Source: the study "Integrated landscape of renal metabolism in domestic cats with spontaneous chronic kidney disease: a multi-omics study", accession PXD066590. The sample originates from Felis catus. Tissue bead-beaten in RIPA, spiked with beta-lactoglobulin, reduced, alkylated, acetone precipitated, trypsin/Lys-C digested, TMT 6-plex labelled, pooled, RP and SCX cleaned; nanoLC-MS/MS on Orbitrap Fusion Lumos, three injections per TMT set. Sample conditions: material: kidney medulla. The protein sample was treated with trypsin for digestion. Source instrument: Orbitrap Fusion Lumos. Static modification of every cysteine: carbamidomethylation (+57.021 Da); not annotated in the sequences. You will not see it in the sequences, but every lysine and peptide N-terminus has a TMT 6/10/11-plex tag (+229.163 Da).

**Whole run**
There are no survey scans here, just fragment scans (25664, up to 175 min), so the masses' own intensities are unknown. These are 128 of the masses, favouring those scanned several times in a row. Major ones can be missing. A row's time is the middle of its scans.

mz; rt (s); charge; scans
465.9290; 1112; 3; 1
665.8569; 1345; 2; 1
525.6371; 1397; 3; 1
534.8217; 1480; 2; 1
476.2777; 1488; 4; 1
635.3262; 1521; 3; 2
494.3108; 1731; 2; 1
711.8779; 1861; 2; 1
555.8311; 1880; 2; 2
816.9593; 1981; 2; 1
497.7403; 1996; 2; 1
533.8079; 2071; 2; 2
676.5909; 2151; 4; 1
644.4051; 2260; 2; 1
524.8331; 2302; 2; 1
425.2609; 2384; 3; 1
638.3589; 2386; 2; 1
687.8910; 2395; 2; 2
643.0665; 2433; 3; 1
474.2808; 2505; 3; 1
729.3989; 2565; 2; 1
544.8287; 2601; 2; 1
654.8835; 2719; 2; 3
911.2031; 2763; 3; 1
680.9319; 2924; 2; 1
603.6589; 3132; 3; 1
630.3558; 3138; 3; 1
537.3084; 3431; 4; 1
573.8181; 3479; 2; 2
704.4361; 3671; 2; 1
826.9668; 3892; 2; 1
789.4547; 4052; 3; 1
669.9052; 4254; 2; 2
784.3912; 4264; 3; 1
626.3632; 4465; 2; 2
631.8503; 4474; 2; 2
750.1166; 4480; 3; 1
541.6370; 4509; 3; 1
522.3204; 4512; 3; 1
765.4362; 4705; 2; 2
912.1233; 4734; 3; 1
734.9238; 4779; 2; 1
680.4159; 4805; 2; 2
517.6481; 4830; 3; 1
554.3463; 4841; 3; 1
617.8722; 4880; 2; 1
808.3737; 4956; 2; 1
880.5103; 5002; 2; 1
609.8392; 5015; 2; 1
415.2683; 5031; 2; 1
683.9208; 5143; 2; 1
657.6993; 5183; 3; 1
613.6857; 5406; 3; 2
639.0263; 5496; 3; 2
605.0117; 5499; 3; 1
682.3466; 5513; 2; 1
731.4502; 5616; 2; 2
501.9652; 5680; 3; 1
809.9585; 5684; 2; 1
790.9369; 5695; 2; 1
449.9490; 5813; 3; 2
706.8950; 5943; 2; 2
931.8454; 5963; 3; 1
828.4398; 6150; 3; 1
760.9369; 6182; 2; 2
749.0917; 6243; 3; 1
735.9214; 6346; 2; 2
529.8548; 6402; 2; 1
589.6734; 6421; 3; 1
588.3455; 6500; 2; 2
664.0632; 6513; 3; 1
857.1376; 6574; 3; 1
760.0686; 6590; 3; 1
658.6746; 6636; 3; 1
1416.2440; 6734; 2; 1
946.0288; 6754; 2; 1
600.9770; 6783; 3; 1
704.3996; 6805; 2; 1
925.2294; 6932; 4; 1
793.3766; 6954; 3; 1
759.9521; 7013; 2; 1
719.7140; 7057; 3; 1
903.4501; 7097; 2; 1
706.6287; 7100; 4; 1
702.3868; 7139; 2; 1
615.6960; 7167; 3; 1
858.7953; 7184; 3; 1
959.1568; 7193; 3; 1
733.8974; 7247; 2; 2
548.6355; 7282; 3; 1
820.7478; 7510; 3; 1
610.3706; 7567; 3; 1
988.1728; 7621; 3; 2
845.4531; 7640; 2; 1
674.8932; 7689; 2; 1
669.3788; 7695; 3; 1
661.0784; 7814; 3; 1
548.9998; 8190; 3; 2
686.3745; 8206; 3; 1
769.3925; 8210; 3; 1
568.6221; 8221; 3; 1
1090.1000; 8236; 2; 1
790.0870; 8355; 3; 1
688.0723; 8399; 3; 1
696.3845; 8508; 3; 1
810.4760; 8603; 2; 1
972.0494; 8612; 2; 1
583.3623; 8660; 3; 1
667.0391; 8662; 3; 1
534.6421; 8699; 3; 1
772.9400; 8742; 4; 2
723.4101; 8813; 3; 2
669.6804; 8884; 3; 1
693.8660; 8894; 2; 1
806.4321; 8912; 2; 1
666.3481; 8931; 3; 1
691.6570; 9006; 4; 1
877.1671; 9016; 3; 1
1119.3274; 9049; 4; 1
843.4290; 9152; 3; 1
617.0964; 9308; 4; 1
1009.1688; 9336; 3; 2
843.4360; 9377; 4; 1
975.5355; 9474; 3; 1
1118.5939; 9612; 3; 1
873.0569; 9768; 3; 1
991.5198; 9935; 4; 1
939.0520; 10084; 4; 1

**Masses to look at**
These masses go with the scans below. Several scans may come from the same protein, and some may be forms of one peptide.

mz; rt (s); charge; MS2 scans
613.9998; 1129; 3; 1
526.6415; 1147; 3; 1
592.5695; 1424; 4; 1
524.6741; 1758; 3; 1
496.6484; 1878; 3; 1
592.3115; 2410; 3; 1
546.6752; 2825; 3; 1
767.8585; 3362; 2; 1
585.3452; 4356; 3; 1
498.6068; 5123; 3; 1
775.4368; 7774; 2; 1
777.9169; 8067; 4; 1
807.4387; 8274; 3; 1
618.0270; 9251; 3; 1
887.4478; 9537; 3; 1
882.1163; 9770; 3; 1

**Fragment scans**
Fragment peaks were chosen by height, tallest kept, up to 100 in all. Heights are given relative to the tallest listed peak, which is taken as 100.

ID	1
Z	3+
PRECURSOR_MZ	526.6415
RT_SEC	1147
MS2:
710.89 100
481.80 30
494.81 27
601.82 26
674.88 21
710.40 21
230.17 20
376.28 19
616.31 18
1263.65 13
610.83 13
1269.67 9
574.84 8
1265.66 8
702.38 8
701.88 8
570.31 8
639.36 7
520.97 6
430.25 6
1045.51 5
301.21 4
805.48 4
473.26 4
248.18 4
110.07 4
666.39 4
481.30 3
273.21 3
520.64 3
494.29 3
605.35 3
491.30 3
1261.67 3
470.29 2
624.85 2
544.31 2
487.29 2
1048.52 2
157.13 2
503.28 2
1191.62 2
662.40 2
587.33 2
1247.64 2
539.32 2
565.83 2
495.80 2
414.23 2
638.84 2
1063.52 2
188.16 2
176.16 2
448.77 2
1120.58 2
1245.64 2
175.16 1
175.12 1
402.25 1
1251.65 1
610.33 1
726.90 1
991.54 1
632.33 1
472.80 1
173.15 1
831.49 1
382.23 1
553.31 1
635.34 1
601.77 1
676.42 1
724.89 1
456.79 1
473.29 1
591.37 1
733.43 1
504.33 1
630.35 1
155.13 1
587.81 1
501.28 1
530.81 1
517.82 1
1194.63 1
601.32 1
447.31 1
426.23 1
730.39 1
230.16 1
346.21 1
Hits:
1) AEADKNDK: 0.99
Interpreted peaks:
y_1 376.28
y_2 491.30
y_3 605.35
y_4(2+) 481.80
y_5(2+) 539.32
y_6(2+) 574.84
y_7(2+) 639.36
b_1 301.21
b_2 430.25
b_3 501.28
b_4 616.31
b_5(2+) 487.29
b_6(2+) 544.31
b_7(2+) 601.82
y_3-H2O 587.33
y_4-H2O(2+) 472.80
y_5-NH3(2+) 530.81
y_6-H2O(2+) 565.83
y_7-H2O(2+) 630.35
a_1 273.21
a_2 402.25
a_3 473.29
p-H2O(3+) 520.64
p-NH3(3+) 520.97
tag ion 230.17

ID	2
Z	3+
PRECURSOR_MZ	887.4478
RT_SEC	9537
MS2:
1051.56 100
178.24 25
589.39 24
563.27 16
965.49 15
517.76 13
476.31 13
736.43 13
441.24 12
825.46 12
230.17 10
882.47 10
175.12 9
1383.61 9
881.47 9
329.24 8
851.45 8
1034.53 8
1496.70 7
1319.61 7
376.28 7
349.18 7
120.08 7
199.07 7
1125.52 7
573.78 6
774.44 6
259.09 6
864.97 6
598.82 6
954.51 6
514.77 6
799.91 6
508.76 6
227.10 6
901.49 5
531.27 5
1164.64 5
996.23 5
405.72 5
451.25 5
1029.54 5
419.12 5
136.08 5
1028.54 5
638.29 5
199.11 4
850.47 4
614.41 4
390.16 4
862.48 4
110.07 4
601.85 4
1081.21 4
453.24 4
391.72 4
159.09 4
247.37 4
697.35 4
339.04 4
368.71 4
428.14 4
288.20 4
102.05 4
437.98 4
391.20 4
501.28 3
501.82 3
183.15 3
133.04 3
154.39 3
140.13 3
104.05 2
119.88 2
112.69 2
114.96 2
Hits:
1) VFIM[Oxidation]DNCEELIPEYLNFIR: 0.99
Interpreted peaks:
y_1 175.12
y_2 288.20
y_6 825.46
y_7 954.51
y_8 1051.56
y_9 1164.64
b_1 329.24
b_2 476.31
b_3 589.39
b_4 736.43
b_5 851.45
b_6 965.49
b_7 1125.52
b_9 1383.61
b_10 1496.70
y_8-NH3 1034.53
b_6-CH4SO 901.49
b_9-CH4SO 1319.61
PE-CO internal 199.11
PE internal 227.10
EE internal 259.09
PEY internal 390.16
YLN internal 391.20
CEE internal 419.12
immonium E 102.05
immonium M 104.05
immonium F 120.08
immonium C(cam) 133.04
immonium Y 136.08
tag ion 230.17

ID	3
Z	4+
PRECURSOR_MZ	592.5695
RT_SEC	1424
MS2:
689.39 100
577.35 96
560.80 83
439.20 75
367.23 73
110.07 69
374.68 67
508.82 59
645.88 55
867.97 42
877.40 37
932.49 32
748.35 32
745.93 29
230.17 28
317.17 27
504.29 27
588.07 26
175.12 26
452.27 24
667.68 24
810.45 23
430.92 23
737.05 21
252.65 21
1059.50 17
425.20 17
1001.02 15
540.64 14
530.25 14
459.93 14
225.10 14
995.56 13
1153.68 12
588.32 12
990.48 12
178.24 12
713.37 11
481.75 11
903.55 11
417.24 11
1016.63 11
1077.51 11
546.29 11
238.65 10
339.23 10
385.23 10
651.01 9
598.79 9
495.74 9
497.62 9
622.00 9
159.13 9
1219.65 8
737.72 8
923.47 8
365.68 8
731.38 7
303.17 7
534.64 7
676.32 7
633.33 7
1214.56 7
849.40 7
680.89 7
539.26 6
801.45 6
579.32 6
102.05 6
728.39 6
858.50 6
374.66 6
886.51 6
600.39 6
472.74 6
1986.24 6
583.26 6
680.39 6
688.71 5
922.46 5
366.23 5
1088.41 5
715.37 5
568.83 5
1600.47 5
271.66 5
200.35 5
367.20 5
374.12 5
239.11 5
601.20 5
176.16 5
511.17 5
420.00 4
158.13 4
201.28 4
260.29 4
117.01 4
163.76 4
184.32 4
Hits:
1) HHEDEISHHIKEIER: 0.99
Interpreted peaks:
y_1 175.12
y_3 417.24
y_4 546.29
y_5 903.55
y_5(2+) 452.27
y_6 1016.63
y_6(2+) 508.82
y_7 1153.68
y_7(2+) 577.35
y_7(3+) 385.23
y_8(2+) 645.88
y_8(3+) 430.92
y_9(2+) 689.39
y_9(3+) 459.93
y_10(2+) 745.93
y_10(3+) 497.62
y_11(2+) 810.45
y_11(3+) 540.64
y_12(2+) 867.97
y_13(2+) 932.49
y_13(3+) 622.00
y_14(2+) 1001.02
y_14(3+) 667.68
b_1 367.23
b_2 504.29
b_2(2+) 252.65
b_3 633.33
b_3(2+) 317.17
b_4 748.35
b_4(2+) 374.68
b_5 877.40
b_5(2+) 439.20
b_6 990.48
b_6(2+) 495.74
b_7 1077.51
b_7(2+) 539.26
b_9(2+) 676.32
b_12(3+) 651.01
b_13(3+) 688.71
y_5-NH3 886.51
y_7-NH3(2+) 568.83
y_9-H2O(2+) 680.39
y_11-H2O(2+) 801.45
b_4-H2O(2+) 365.68
b_7-H2O 1059.50
b_7-H2O(2+) 530.25
b_8-H2O(2+) 598.79
a_1 339.23
a_5 849.40
p-H2O(4+) 588.07
p-NH3(4+) 588.32
SH internal 225.10
EDE internal 374.12
HEDE internal 511.17
IKE internal 600.39
immonium E 102.05
immonium H 110.07
tag ion 230.17
y_9-H2O(2+) iso1 680.89

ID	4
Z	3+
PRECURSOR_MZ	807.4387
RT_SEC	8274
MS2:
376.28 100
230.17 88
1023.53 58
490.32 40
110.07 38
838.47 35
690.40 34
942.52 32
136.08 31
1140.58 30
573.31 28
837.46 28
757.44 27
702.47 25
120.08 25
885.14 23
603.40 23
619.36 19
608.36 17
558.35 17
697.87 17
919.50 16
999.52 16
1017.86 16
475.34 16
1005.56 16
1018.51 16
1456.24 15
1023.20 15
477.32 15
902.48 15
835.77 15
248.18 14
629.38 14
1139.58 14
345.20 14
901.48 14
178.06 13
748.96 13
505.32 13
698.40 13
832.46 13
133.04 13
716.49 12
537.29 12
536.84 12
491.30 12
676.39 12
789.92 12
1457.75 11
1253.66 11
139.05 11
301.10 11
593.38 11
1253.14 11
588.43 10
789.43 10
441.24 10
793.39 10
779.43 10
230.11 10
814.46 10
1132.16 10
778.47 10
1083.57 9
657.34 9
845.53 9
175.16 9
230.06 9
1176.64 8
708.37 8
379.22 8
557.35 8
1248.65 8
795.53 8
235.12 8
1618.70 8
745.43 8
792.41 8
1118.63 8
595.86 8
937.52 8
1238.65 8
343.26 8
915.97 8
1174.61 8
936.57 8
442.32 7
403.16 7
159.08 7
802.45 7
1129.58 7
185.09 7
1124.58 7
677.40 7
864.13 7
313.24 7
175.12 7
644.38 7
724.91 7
Hits:
1) QLSAQGQMTQLCELINK: 0.98
Interpreted peaks:
y_1 376.28
y_2 490.32
y_3 603.40
y_4 716.49
y_5 845.53
y_6 1005.56
y_7 1118.63
b_3 558.35
b_4 629.38
b_5 757.44
b_6 814.46
b_7 942.52
b_9 1174.61
y_16-NH3(2+) 1023.53
LCE internal 403.16
immonium C(cam) 133.04
tag ion 230.17

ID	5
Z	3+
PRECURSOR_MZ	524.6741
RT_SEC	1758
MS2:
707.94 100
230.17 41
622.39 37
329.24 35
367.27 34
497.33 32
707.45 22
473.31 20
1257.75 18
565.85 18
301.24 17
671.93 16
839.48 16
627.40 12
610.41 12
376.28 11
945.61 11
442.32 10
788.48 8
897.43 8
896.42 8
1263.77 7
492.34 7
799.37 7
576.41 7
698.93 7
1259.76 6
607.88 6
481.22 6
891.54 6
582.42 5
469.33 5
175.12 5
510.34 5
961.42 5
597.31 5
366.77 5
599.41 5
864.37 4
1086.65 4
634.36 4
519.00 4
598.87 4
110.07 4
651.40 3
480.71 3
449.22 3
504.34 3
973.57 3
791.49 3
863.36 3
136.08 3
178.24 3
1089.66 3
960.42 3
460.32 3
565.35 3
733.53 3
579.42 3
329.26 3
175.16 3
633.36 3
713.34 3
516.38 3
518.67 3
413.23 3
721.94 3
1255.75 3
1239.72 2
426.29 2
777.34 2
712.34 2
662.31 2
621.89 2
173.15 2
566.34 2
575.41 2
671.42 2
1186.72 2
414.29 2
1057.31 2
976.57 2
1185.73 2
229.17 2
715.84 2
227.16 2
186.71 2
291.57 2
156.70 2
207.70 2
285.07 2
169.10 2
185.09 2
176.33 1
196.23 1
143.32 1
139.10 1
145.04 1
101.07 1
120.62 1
Hits:
1) VLGQPDKK: 0.95
Interpreted peaks:
y_1 376.28
y_2 733.53
y_2(2+) 367.27
y_4 945.61
y_4(2+) 473.31
y_6(2+) 565.85
y_7(2+) 622.39
b_1 329.24
b_2 442.32
b_4 627.40
b_6 839.48
b_7(2+) 598.87
a_1 301.24
a_4 599.41
p-H2O(3+) 518.67
p-NH3(3+) 519.00
immonium Q 101.07
tag ion 230.17

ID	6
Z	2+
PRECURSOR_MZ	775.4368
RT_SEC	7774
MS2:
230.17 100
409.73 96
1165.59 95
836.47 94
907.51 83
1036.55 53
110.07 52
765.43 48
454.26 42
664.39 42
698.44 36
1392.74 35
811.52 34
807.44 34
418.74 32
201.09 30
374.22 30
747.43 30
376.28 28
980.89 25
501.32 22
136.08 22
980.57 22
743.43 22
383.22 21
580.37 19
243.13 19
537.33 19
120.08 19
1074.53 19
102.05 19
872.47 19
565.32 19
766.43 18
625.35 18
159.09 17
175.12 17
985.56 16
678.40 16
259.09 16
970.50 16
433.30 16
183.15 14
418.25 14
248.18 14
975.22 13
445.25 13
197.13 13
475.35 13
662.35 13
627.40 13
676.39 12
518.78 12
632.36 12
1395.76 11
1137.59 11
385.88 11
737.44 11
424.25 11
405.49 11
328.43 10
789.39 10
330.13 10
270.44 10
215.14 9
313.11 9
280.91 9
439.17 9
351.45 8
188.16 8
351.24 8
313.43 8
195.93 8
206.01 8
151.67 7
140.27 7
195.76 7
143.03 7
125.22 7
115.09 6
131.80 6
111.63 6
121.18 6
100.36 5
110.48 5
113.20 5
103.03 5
Hits:
1) STFIEYFGK: 0.99
Interpreted peaks:
y_1 376.28
y_2 433.30
y_3 580.37
y_4 743.43
y_5 872.47
y_6 985.56
b_2 418.25
b_3 565.32
b_4 678.40
b_5 807.44
b_6 970.50
a_3 537.33
p-H2O(2+) 766.43
immonium E 102.05
immonium F 120.08
immonium Y 136.08
tag ion 230.17

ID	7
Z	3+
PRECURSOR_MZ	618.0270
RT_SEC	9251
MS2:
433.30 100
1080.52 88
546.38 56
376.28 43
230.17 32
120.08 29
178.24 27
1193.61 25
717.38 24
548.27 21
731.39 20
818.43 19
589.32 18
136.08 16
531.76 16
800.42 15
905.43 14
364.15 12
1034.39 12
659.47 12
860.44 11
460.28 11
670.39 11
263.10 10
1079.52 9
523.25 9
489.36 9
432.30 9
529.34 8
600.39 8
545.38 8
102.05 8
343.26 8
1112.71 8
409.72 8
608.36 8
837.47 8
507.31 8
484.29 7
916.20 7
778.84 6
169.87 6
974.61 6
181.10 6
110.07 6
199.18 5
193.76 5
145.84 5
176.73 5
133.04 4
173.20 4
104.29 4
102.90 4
Hits:
1) VMEQTFDLLIGK: 0.99
Interpreted peaks:
y_1 376.28
y_2 433.30
y_3 546.38
y_4 659.47
b_2 460.28
b_3 589.32
b_4 717.38
b_5 818.43
b_7 1080.52
b_8 1193.61
b_5-H2O 800.42
FD internal 263.10
TFD internal 364.15
immonium E 102.05
immonium F 120.08
tag ion 230.17

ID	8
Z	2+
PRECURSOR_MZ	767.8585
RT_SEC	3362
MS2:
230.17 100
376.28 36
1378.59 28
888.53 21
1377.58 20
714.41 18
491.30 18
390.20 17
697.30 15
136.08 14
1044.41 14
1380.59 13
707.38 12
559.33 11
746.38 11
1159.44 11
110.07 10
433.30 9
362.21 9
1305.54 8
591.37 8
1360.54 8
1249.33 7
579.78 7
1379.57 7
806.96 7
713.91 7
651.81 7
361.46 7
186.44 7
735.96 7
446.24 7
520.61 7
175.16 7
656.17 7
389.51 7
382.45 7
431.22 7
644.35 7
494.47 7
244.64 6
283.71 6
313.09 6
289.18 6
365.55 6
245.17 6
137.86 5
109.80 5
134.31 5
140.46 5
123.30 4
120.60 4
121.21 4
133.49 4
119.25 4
Hits:
1) CFCMTDDK: 0.99
Interpreted peaks:
y_1 376.28
y_2 491.30
y_4 707.38
b_1 390.20
b_3 697.30
b_6 1044.41
b_7 1159.44
a_1 362.21
tag ion 230.17

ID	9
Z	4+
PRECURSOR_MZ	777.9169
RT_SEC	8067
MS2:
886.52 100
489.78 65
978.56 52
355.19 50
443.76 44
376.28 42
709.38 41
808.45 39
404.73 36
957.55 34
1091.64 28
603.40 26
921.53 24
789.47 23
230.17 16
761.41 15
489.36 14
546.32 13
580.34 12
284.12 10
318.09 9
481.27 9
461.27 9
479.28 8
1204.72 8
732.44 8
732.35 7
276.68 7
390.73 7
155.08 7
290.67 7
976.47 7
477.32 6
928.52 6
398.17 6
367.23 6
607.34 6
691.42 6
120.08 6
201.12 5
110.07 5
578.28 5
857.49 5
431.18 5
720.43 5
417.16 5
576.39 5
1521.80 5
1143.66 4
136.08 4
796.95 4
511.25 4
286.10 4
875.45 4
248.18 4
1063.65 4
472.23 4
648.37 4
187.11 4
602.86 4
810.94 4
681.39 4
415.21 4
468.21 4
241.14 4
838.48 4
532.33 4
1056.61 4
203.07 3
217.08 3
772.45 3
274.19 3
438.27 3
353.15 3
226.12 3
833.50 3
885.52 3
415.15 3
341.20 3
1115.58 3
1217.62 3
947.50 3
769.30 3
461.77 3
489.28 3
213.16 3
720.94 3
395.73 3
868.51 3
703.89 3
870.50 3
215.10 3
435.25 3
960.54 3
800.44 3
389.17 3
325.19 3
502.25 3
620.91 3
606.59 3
Hits:
1) HNVEVLGILSDDVETDSVAPGENLK: 0.99
Interpreted peaks:
y_1 376.28
y_2 489.36
y_3 603.40
y_4 732.44
y_5 789.47
y_6 886.52
y_6(2+) 443.76
y_7 957.55
y_7(2+) 479.28
y_9 1143.66
b_1 367.23
b_2 481.27
b_2(2+) 241.14
b_3 580.34
b_3(2+) 290.67
b_4 709.38
b_4(2+) 355.19
b_5 808.45
b_5(2+) 404.73
b_6 921.53
b_6(2+) 461.27
b_7 978.56
b_7(2+) 489.78
b_8 1091.64
b_8(2+) 546.32
b_9 1204.72
b_9(2+) 602.86
b_11(2+) 703.89
b_12 1521.80
b_12(2+) 761.41
b_13(2+) 810.94
y_6-H2O 868.51
y_6-NH3(2+) 435.25
b_5-H2O(2+) 395.73
a_4 681.39
a_8 1063.65
PG internal 155.08
SV internal 187.11
LS internal 201.12
SD internal 203.07
VL internal 213.16
DV internal 215.10
TD internal 217.08
APG internal 226.12
PGE internal 284.12
SDD internal 318.09
VAPG internal 325.19
PGEN internal 398.17
SDDV internal 417.16
LSDD internal 431.18
PGENL internal 511.25
immonium H 110.07
tag ion 230.17

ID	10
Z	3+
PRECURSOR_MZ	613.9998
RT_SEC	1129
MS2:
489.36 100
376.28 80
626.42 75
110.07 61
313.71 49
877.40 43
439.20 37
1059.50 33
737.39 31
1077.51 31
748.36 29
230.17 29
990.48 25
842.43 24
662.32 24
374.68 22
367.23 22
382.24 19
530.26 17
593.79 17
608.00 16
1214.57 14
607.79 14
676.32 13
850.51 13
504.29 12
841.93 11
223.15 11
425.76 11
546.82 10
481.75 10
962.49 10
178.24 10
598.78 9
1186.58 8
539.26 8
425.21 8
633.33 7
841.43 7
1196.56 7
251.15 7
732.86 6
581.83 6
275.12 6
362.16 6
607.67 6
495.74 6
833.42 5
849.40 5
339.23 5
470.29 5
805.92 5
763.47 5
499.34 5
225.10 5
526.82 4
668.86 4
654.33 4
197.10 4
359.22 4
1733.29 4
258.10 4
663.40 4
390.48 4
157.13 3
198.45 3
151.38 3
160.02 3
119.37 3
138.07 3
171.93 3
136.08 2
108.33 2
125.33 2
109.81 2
Against scan 3, the neutral mass is about 527.27 Da lighter. Recurring here: that scan's b_4(2+), b_5, b_5(2+), b_6, b_6(2+), b_7, b_7(2+) and b_9(2+). Shifted by that mass, divided by the ion's charge: scan 3's y_5 to 376.28 (y_1 here), y_6 to 489.36 (y_2 here), y_7 to 626.42 (y_3 here), y_7(2+) to 313.71 (y_3(2+) here), y_8(2+) to 382.24 (y_4(2+) here).
Hits:
1) HHEDEISHHIK: 0.99
Interpreted peaks:
y_1 376.28
y_2 489.36
y_3 626.42
y_3(2+) 313.71
y_4 763.47
y_4(2+) 382.24
y_5 850.51
y_5(2+) 425.76
y_7(2+) 546.82
y_9(2+) 668.86
y_10(2+) 737.39
b_1 367.23
b_2 504.29
b_3 633.33
b_4 748.36
b_4(2+) 374.68
b_5 877.40
b_5(2+) 439.20
b_6 990.48
b_6(2+) 495.74
b_7 1077.51
b_7(2+) 539.26
b_8 1214.57
b_8(2+) 607.79
b_9(2+) 676.32
b_10(2+) 732.86
b_7-H2O 1059.50
b_7-H2O(2+) 530.26
b_8-H2O 1196.56
b_8-H2O(2+) 598.78
a_1 339.23
a_6 962.49
a_8 1186.58
p-H2O(3+) 608.00
SH-CO internal 197.10
HI-CO internal 223.15
SH internal 225.10
HI internal 251.15
HH internal 275.12
SHH internal 362.16
immonium H 110.07
tag ion 230.17

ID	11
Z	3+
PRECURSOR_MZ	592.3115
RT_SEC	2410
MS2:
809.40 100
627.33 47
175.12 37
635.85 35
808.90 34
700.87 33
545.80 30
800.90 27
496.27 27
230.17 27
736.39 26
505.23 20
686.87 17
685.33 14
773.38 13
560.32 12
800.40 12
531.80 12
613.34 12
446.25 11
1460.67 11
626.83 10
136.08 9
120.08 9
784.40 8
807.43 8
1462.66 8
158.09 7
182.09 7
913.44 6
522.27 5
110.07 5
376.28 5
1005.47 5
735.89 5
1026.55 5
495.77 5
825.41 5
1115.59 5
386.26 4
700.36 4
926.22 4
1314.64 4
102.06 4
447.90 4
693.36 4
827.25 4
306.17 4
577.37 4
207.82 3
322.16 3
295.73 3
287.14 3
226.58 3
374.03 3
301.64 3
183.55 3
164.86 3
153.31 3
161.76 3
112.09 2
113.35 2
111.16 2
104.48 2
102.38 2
Hits: none found

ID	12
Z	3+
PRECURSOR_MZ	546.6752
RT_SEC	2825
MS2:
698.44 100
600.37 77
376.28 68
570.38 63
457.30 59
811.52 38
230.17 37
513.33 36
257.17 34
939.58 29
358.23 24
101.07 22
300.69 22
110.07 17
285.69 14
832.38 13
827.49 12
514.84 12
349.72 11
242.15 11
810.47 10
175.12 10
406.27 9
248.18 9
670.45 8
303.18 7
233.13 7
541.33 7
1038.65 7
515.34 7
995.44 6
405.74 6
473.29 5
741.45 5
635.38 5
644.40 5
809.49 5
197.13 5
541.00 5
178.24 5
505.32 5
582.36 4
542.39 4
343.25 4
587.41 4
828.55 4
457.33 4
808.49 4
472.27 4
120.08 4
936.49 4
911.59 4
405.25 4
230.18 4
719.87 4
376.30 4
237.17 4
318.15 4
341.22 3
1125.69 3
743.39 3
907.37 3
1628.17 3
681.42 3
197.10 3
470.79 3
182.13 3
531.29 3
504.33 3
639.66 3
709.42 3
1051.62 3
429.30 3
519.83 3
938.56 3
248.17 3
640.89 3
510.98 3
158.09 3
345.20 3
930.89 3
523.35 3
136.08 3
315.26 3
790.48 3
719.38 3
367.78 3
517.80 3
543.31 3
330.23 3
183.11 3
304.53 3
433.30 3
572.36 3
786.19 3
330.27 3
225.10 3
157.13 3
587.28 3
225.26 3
Hits:
1) QVLQLQVSHK: 0.99
Interpreted peaks:
y_1 376.28
y_2 513.33
y_2(2+) 257.17
y_3 600.37
y_3(2+) 300.69
y_5 827.49
y_6(2+) 470.79
b_1 358.23
b_2 457.30
b_3 570.38
b_4 698.44
b_5 811.52
b_6 939.58
b_7 1038.65
b_8 1125.69
y_3-H2O 582.36
y_4-H2O(2+) 341.22
y_5-H2O 809.49
y_5-NH3 810.47
y_5-H2O(2+) 405.25
y_5-NH3(2+) 405.74
y_7-NH3 1051.62
b_4-NH3 681.42
a_1 330.23
a_2 429.30
a_3 542.39
a_4 670.45
a_6 911.59
p-NH3(3+) 541.00
SH-CO internal 197.10
SH internal 225.10
LQ internal 242.15
immonium Q 101.07
immonium H 110.07
tag ion 230.17
p-NH3(3+) iso1 541.33

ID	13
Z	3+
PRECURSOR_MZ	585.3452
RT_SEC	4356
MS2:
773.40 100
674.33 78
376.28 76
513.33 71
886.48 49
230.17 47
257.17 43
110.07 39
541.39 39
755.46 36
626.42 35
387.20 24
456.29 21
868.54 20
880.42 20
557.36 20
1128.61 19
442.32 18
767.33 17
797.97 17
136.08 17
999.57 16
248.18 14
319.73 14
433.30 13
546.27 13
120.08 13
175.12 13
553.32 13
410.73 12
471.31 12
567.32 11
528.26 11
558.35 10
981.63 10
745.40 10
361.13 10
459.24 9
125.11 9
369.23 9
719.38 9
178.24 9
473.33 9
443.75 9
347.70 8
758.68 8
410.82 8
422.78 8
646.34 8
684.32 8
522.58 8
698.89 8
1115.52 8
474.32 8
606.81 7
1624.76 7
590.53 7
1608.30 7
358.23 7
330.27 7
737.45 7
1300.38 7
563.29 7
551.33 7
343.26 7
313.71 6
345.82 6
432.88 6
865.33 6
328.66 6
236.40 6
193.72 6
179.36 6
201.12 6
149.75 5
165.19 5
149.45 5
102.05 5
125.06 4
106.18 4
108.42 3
Hits:
1) NDSQVLIELHK: 0.99
Interpreted peaks:
y_1 376.28
y_2 513.33
y_2(2+) 257.17
y_3 626.42
y_3(2+) 313.71
y_4 755.46
y_5 868.54
y_6 981.63
b_2 459.24
b_3 546.27
b_4 674.33
b_5 773.40
b_6 886.48
b_7 999.57
b_8 1128.61
y_4-H2O 737.45
y_4-H2O(2+) 369.23
b_3-H2O 528.26
a_4 646.34
a_5 745.40
immonium E 102.05
immonium H 110.07
tag ion 230.17

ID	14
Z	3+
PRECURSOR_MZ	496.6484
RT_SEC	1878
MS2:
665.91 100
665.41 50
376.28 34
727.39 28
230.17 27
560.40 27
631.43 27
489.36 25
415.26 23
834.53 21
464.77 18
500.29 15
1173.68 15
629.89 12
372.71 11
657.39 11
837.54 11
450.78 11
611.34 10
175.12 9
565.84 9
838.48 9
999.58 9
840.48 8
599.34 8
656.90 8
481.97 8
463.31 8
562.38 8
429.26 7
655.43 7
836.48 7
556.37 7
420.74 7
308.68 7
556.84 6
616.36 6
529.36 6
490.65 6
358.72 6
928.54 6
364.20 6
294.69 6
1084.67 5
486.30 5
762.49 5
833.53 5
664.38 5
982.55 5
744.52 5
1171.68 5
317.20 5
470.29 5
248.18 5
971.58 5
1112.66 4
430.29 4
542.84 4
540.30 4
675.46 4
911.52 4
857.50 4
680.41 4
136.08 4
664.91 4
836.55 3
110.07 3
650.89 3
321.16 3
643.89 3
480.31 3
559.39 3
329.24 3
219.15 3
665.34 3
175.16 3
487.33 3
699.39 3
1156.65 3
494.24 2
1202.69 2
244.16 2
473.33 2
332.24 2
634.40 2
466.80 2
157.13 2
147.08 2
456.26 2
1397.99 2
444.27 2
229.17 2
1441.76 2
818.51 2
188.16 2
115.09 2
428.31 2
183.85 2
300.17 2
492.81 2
Hits:
1) TREQLAALK: 0.99
Interpreted peaks:
y_1 376.28
y_2 489.36
y_3 560.40
y_4 631.43
y_5 744.52
b_2(2+) 244.16
b_3 616.36
b_3(2+) 308.68
b_4(2+) 372.71
b_5 857.50
b_5(2+) 429.26
b_6 928.54
b_6(2+) 464.77
b_7 999.58
b_7(2+) 500.29
b_8 1112.66
b_8(2+) 556.84
b_2-NH3 470.29
b_3-NH3 599.34
b_3-NH3(2+) 300.17
b_4-NH3 727.39
b_4-NH3(2+) 364.20
b_5-NH3 840.48
b_5-NH3(2+) 420.74
b_6-NH3 911.52
b_6-NH3(2+) 456.26
b_7-NH3 982.55
a_7 971.58
a_8 1084.67
p-H2O(3+) 490.65
tag ion 230.17

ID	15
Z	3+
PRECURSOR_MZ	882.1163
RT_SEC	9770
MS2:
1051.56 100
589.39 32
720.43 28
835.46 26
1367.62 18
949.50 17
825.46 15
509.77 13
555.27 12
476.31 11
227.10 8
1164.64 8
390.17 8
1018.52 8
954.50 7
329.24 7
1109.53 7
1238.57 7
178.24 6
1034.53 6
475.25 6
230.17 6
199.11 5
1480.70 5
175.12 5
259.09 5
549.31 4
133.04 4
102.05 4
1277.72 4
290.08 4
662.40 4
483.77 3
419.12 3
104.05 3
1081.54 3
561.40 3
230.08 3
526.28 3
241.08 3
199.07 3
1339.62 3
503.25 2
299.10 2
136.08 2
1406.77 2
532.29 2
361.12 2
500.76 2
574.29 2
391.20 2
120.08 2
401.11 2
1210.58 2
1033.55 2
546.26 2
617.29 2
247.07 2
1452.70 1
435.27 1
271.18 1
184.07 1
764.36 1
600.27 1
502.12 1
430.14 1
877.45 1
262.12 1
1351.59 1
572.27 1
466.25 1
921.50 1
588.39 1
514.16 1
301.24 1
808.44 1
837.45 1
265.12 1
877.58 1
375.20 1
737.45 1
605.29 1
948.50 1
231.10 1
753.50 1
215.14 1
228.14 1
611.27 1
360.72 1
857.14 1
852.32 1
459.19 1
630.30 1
Relative to scan 2, this peptide measures about 15.99 Da lighter. Recurring here: scan 2's b_1, b_2, b_3, y_1, y_6, y_7, y_8 and y_9. Shifted by that mass: scan 2's b_4 to 720.43, b_5 to 835.46, b_6 to 949.50, b_7 to 1109.53, b_9 to 1367.62.
Hits:
1) VFIMDNCEELIPEYLNFIR: 0.99
Interpreted peaks:
y_1 175.12
y_3 435.27
y_4 549.31
y_5 662.40
y_6 825.46
y_7 954.50
y_8 1051.56
y_8(2+) 526.28
y_9 1164.64
y_10 1277.72
y_11 1406.77
b_1 329.24
b_2 476.31
b_3 589.39
b_4 720.43
b_5 835.46
b_6 949.50
b_7 1109.53
b_8 1238.57
b_9 1367.62
b_10 1480.70
y_2-NH3 271.18
y_4-NH3 532.29
y_6-NH3 808.44
y_8-H2O 1033.55
y_8-NH3 1034.53
a_1 301.24
a_3 561.40
a_6 921.50
a_7 1081.54
a_8 1210.58
a_9 1339.62
a_10 1452.70
PE-CO internal 199.11
PE internal 227.10
LN internal 228.14
DN internal 230.08
EE-CO internal 231.10
EE-H2O internal 241.08
MD internal 247.07
EE internal 259.09
NF internal 262.12
CE internal 290.08
MDN internal 361.12
LNF internal 375.20
PEY internal 390.17
YLN internal 391.20
CEE-H2O internal 401.11
CEE internal 419.12
IPEY internal 503.25
PEYLN internal 617.29
PEYLNF internal 764.36
immonium E 102.05
immonium M 104.05
immonium F 120.08
immonium C(cam) 133.04
immonium Y 136.08
tag ion 230.17

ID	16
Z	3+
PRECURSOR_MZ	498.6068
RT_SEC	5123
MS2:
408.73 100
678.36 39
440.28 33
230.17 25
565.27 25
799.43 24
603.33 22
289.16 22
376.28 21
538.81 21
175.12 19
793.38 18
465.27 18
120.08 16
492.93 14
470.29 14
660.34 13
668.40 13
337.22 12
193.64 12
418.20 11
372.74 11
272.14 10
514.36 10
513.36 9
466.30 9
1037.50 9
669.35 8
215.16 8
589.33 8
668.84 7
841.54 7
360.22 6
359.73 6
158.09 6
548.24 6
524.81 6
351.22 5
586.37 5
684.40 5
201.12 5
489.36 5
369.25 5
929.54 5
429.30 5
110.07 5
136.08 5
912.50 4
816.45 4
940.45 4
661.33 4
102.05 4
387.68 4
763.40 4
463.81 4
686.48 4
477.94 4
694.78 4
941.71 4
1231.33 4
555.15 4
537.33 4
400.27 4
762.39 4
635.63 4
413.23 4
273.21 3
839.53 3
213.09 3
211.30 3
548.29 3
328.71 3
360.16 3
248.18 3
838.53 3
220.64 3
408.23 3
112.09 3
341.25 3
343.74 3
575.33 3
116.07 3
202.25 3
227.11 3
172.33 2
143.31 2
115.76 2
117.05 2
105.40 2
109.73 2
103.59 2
Hits:
1) RAPFDLFENR: 0.99
Interpreted peaks:
y_1 175.12
y_2 289.16
y_3 418.20
y_4 565.27
y_5 678.36
y_6 793.38
y_7 940.45
y_8 1037.50
b_1(2+) 193.64
b_4(2+) 351.22
b_5 816.45
b_5(2+) 408.73
b_6 929.54
b_6(2+) 465.27
b_7(2+) 538.81
b_8(2+) 603.33
b_9(2+) 660.34
y_1-NH3 158.09
y_2-NH3 272.14
y_4-NH3 548.24
y_5-NH3 661.33
b_2-NH3 440.28
b_2-NH3(2+) 220.64
b_3-NH3 537.33
b_4-NH3 684.40
b_5-NH3 799.43
p-NH3(3+) 492.93
PFD internal 360.16
immonium E 102.05
immonium R-NH3 112.09
immonium F 120.08
tag ion 230.17

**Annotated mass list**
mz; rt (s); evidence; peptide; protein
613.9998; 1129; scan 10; HHEDEISHHIK; ATPase inhibitor, mitochondrial (A0ABI7ZT71)
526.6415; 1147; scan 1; AEADKNDK; HSP90AA1
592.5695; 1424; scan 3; HHEDEISHHIKEIER; ATPase inhibitor, mitochondrial (A0ABI7ZT71)
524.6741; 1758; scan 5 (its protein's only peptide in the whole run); VLGQPDKK; G6PC1 (rests on one peptide)
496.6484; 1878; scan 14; TREQLAALK; ATPase inhibitor, mitochondrial (A0ABI7ZT71)
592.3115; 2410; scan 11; unassigned; -
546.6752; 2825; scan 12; QVLQLQVSHK; RRBP1
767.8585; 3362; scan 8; CFCMTDDK; ANK3
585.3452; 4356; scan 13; NDSQVLIELHK; TRIP10
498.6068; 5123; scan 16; RAPFDLFENR; HSP90AA1
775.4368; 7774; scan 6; STFIEYFGK; MMAA
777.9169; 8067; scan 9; HNVEVLGILSDDVETDSVAPGENLK; GSPT1
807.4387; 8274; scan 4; QLSAQGQMTQLCELINK; COPS3
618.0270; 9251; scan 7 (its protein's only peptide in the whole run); VMEQTFDLLIGK; ARG2 (rests on one peptide)
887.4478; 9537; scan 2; VFIM[Oxidation]DNCEELIPEYLNFIR; HSP90AA1
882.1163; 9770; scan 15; VFIMDNCEELIPEYLNFIR; HSP90AA1

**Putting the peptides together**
- Scans 1, 2, 15 and 16: 3 peptides of Heat shock protein 90 alpha family class A member 1 (HSP90AA1, A0ABI7XXT9). These scans cover residues 402-411, 424-442 and 706-713 of its 788 residues.
- Scans 3, 10 and 14: 3 peptides of ATPase inhibitor, mitochondrial (A0ABI7ZT71). These scans cover residues 92-100 and 102-116 of its 139 residues.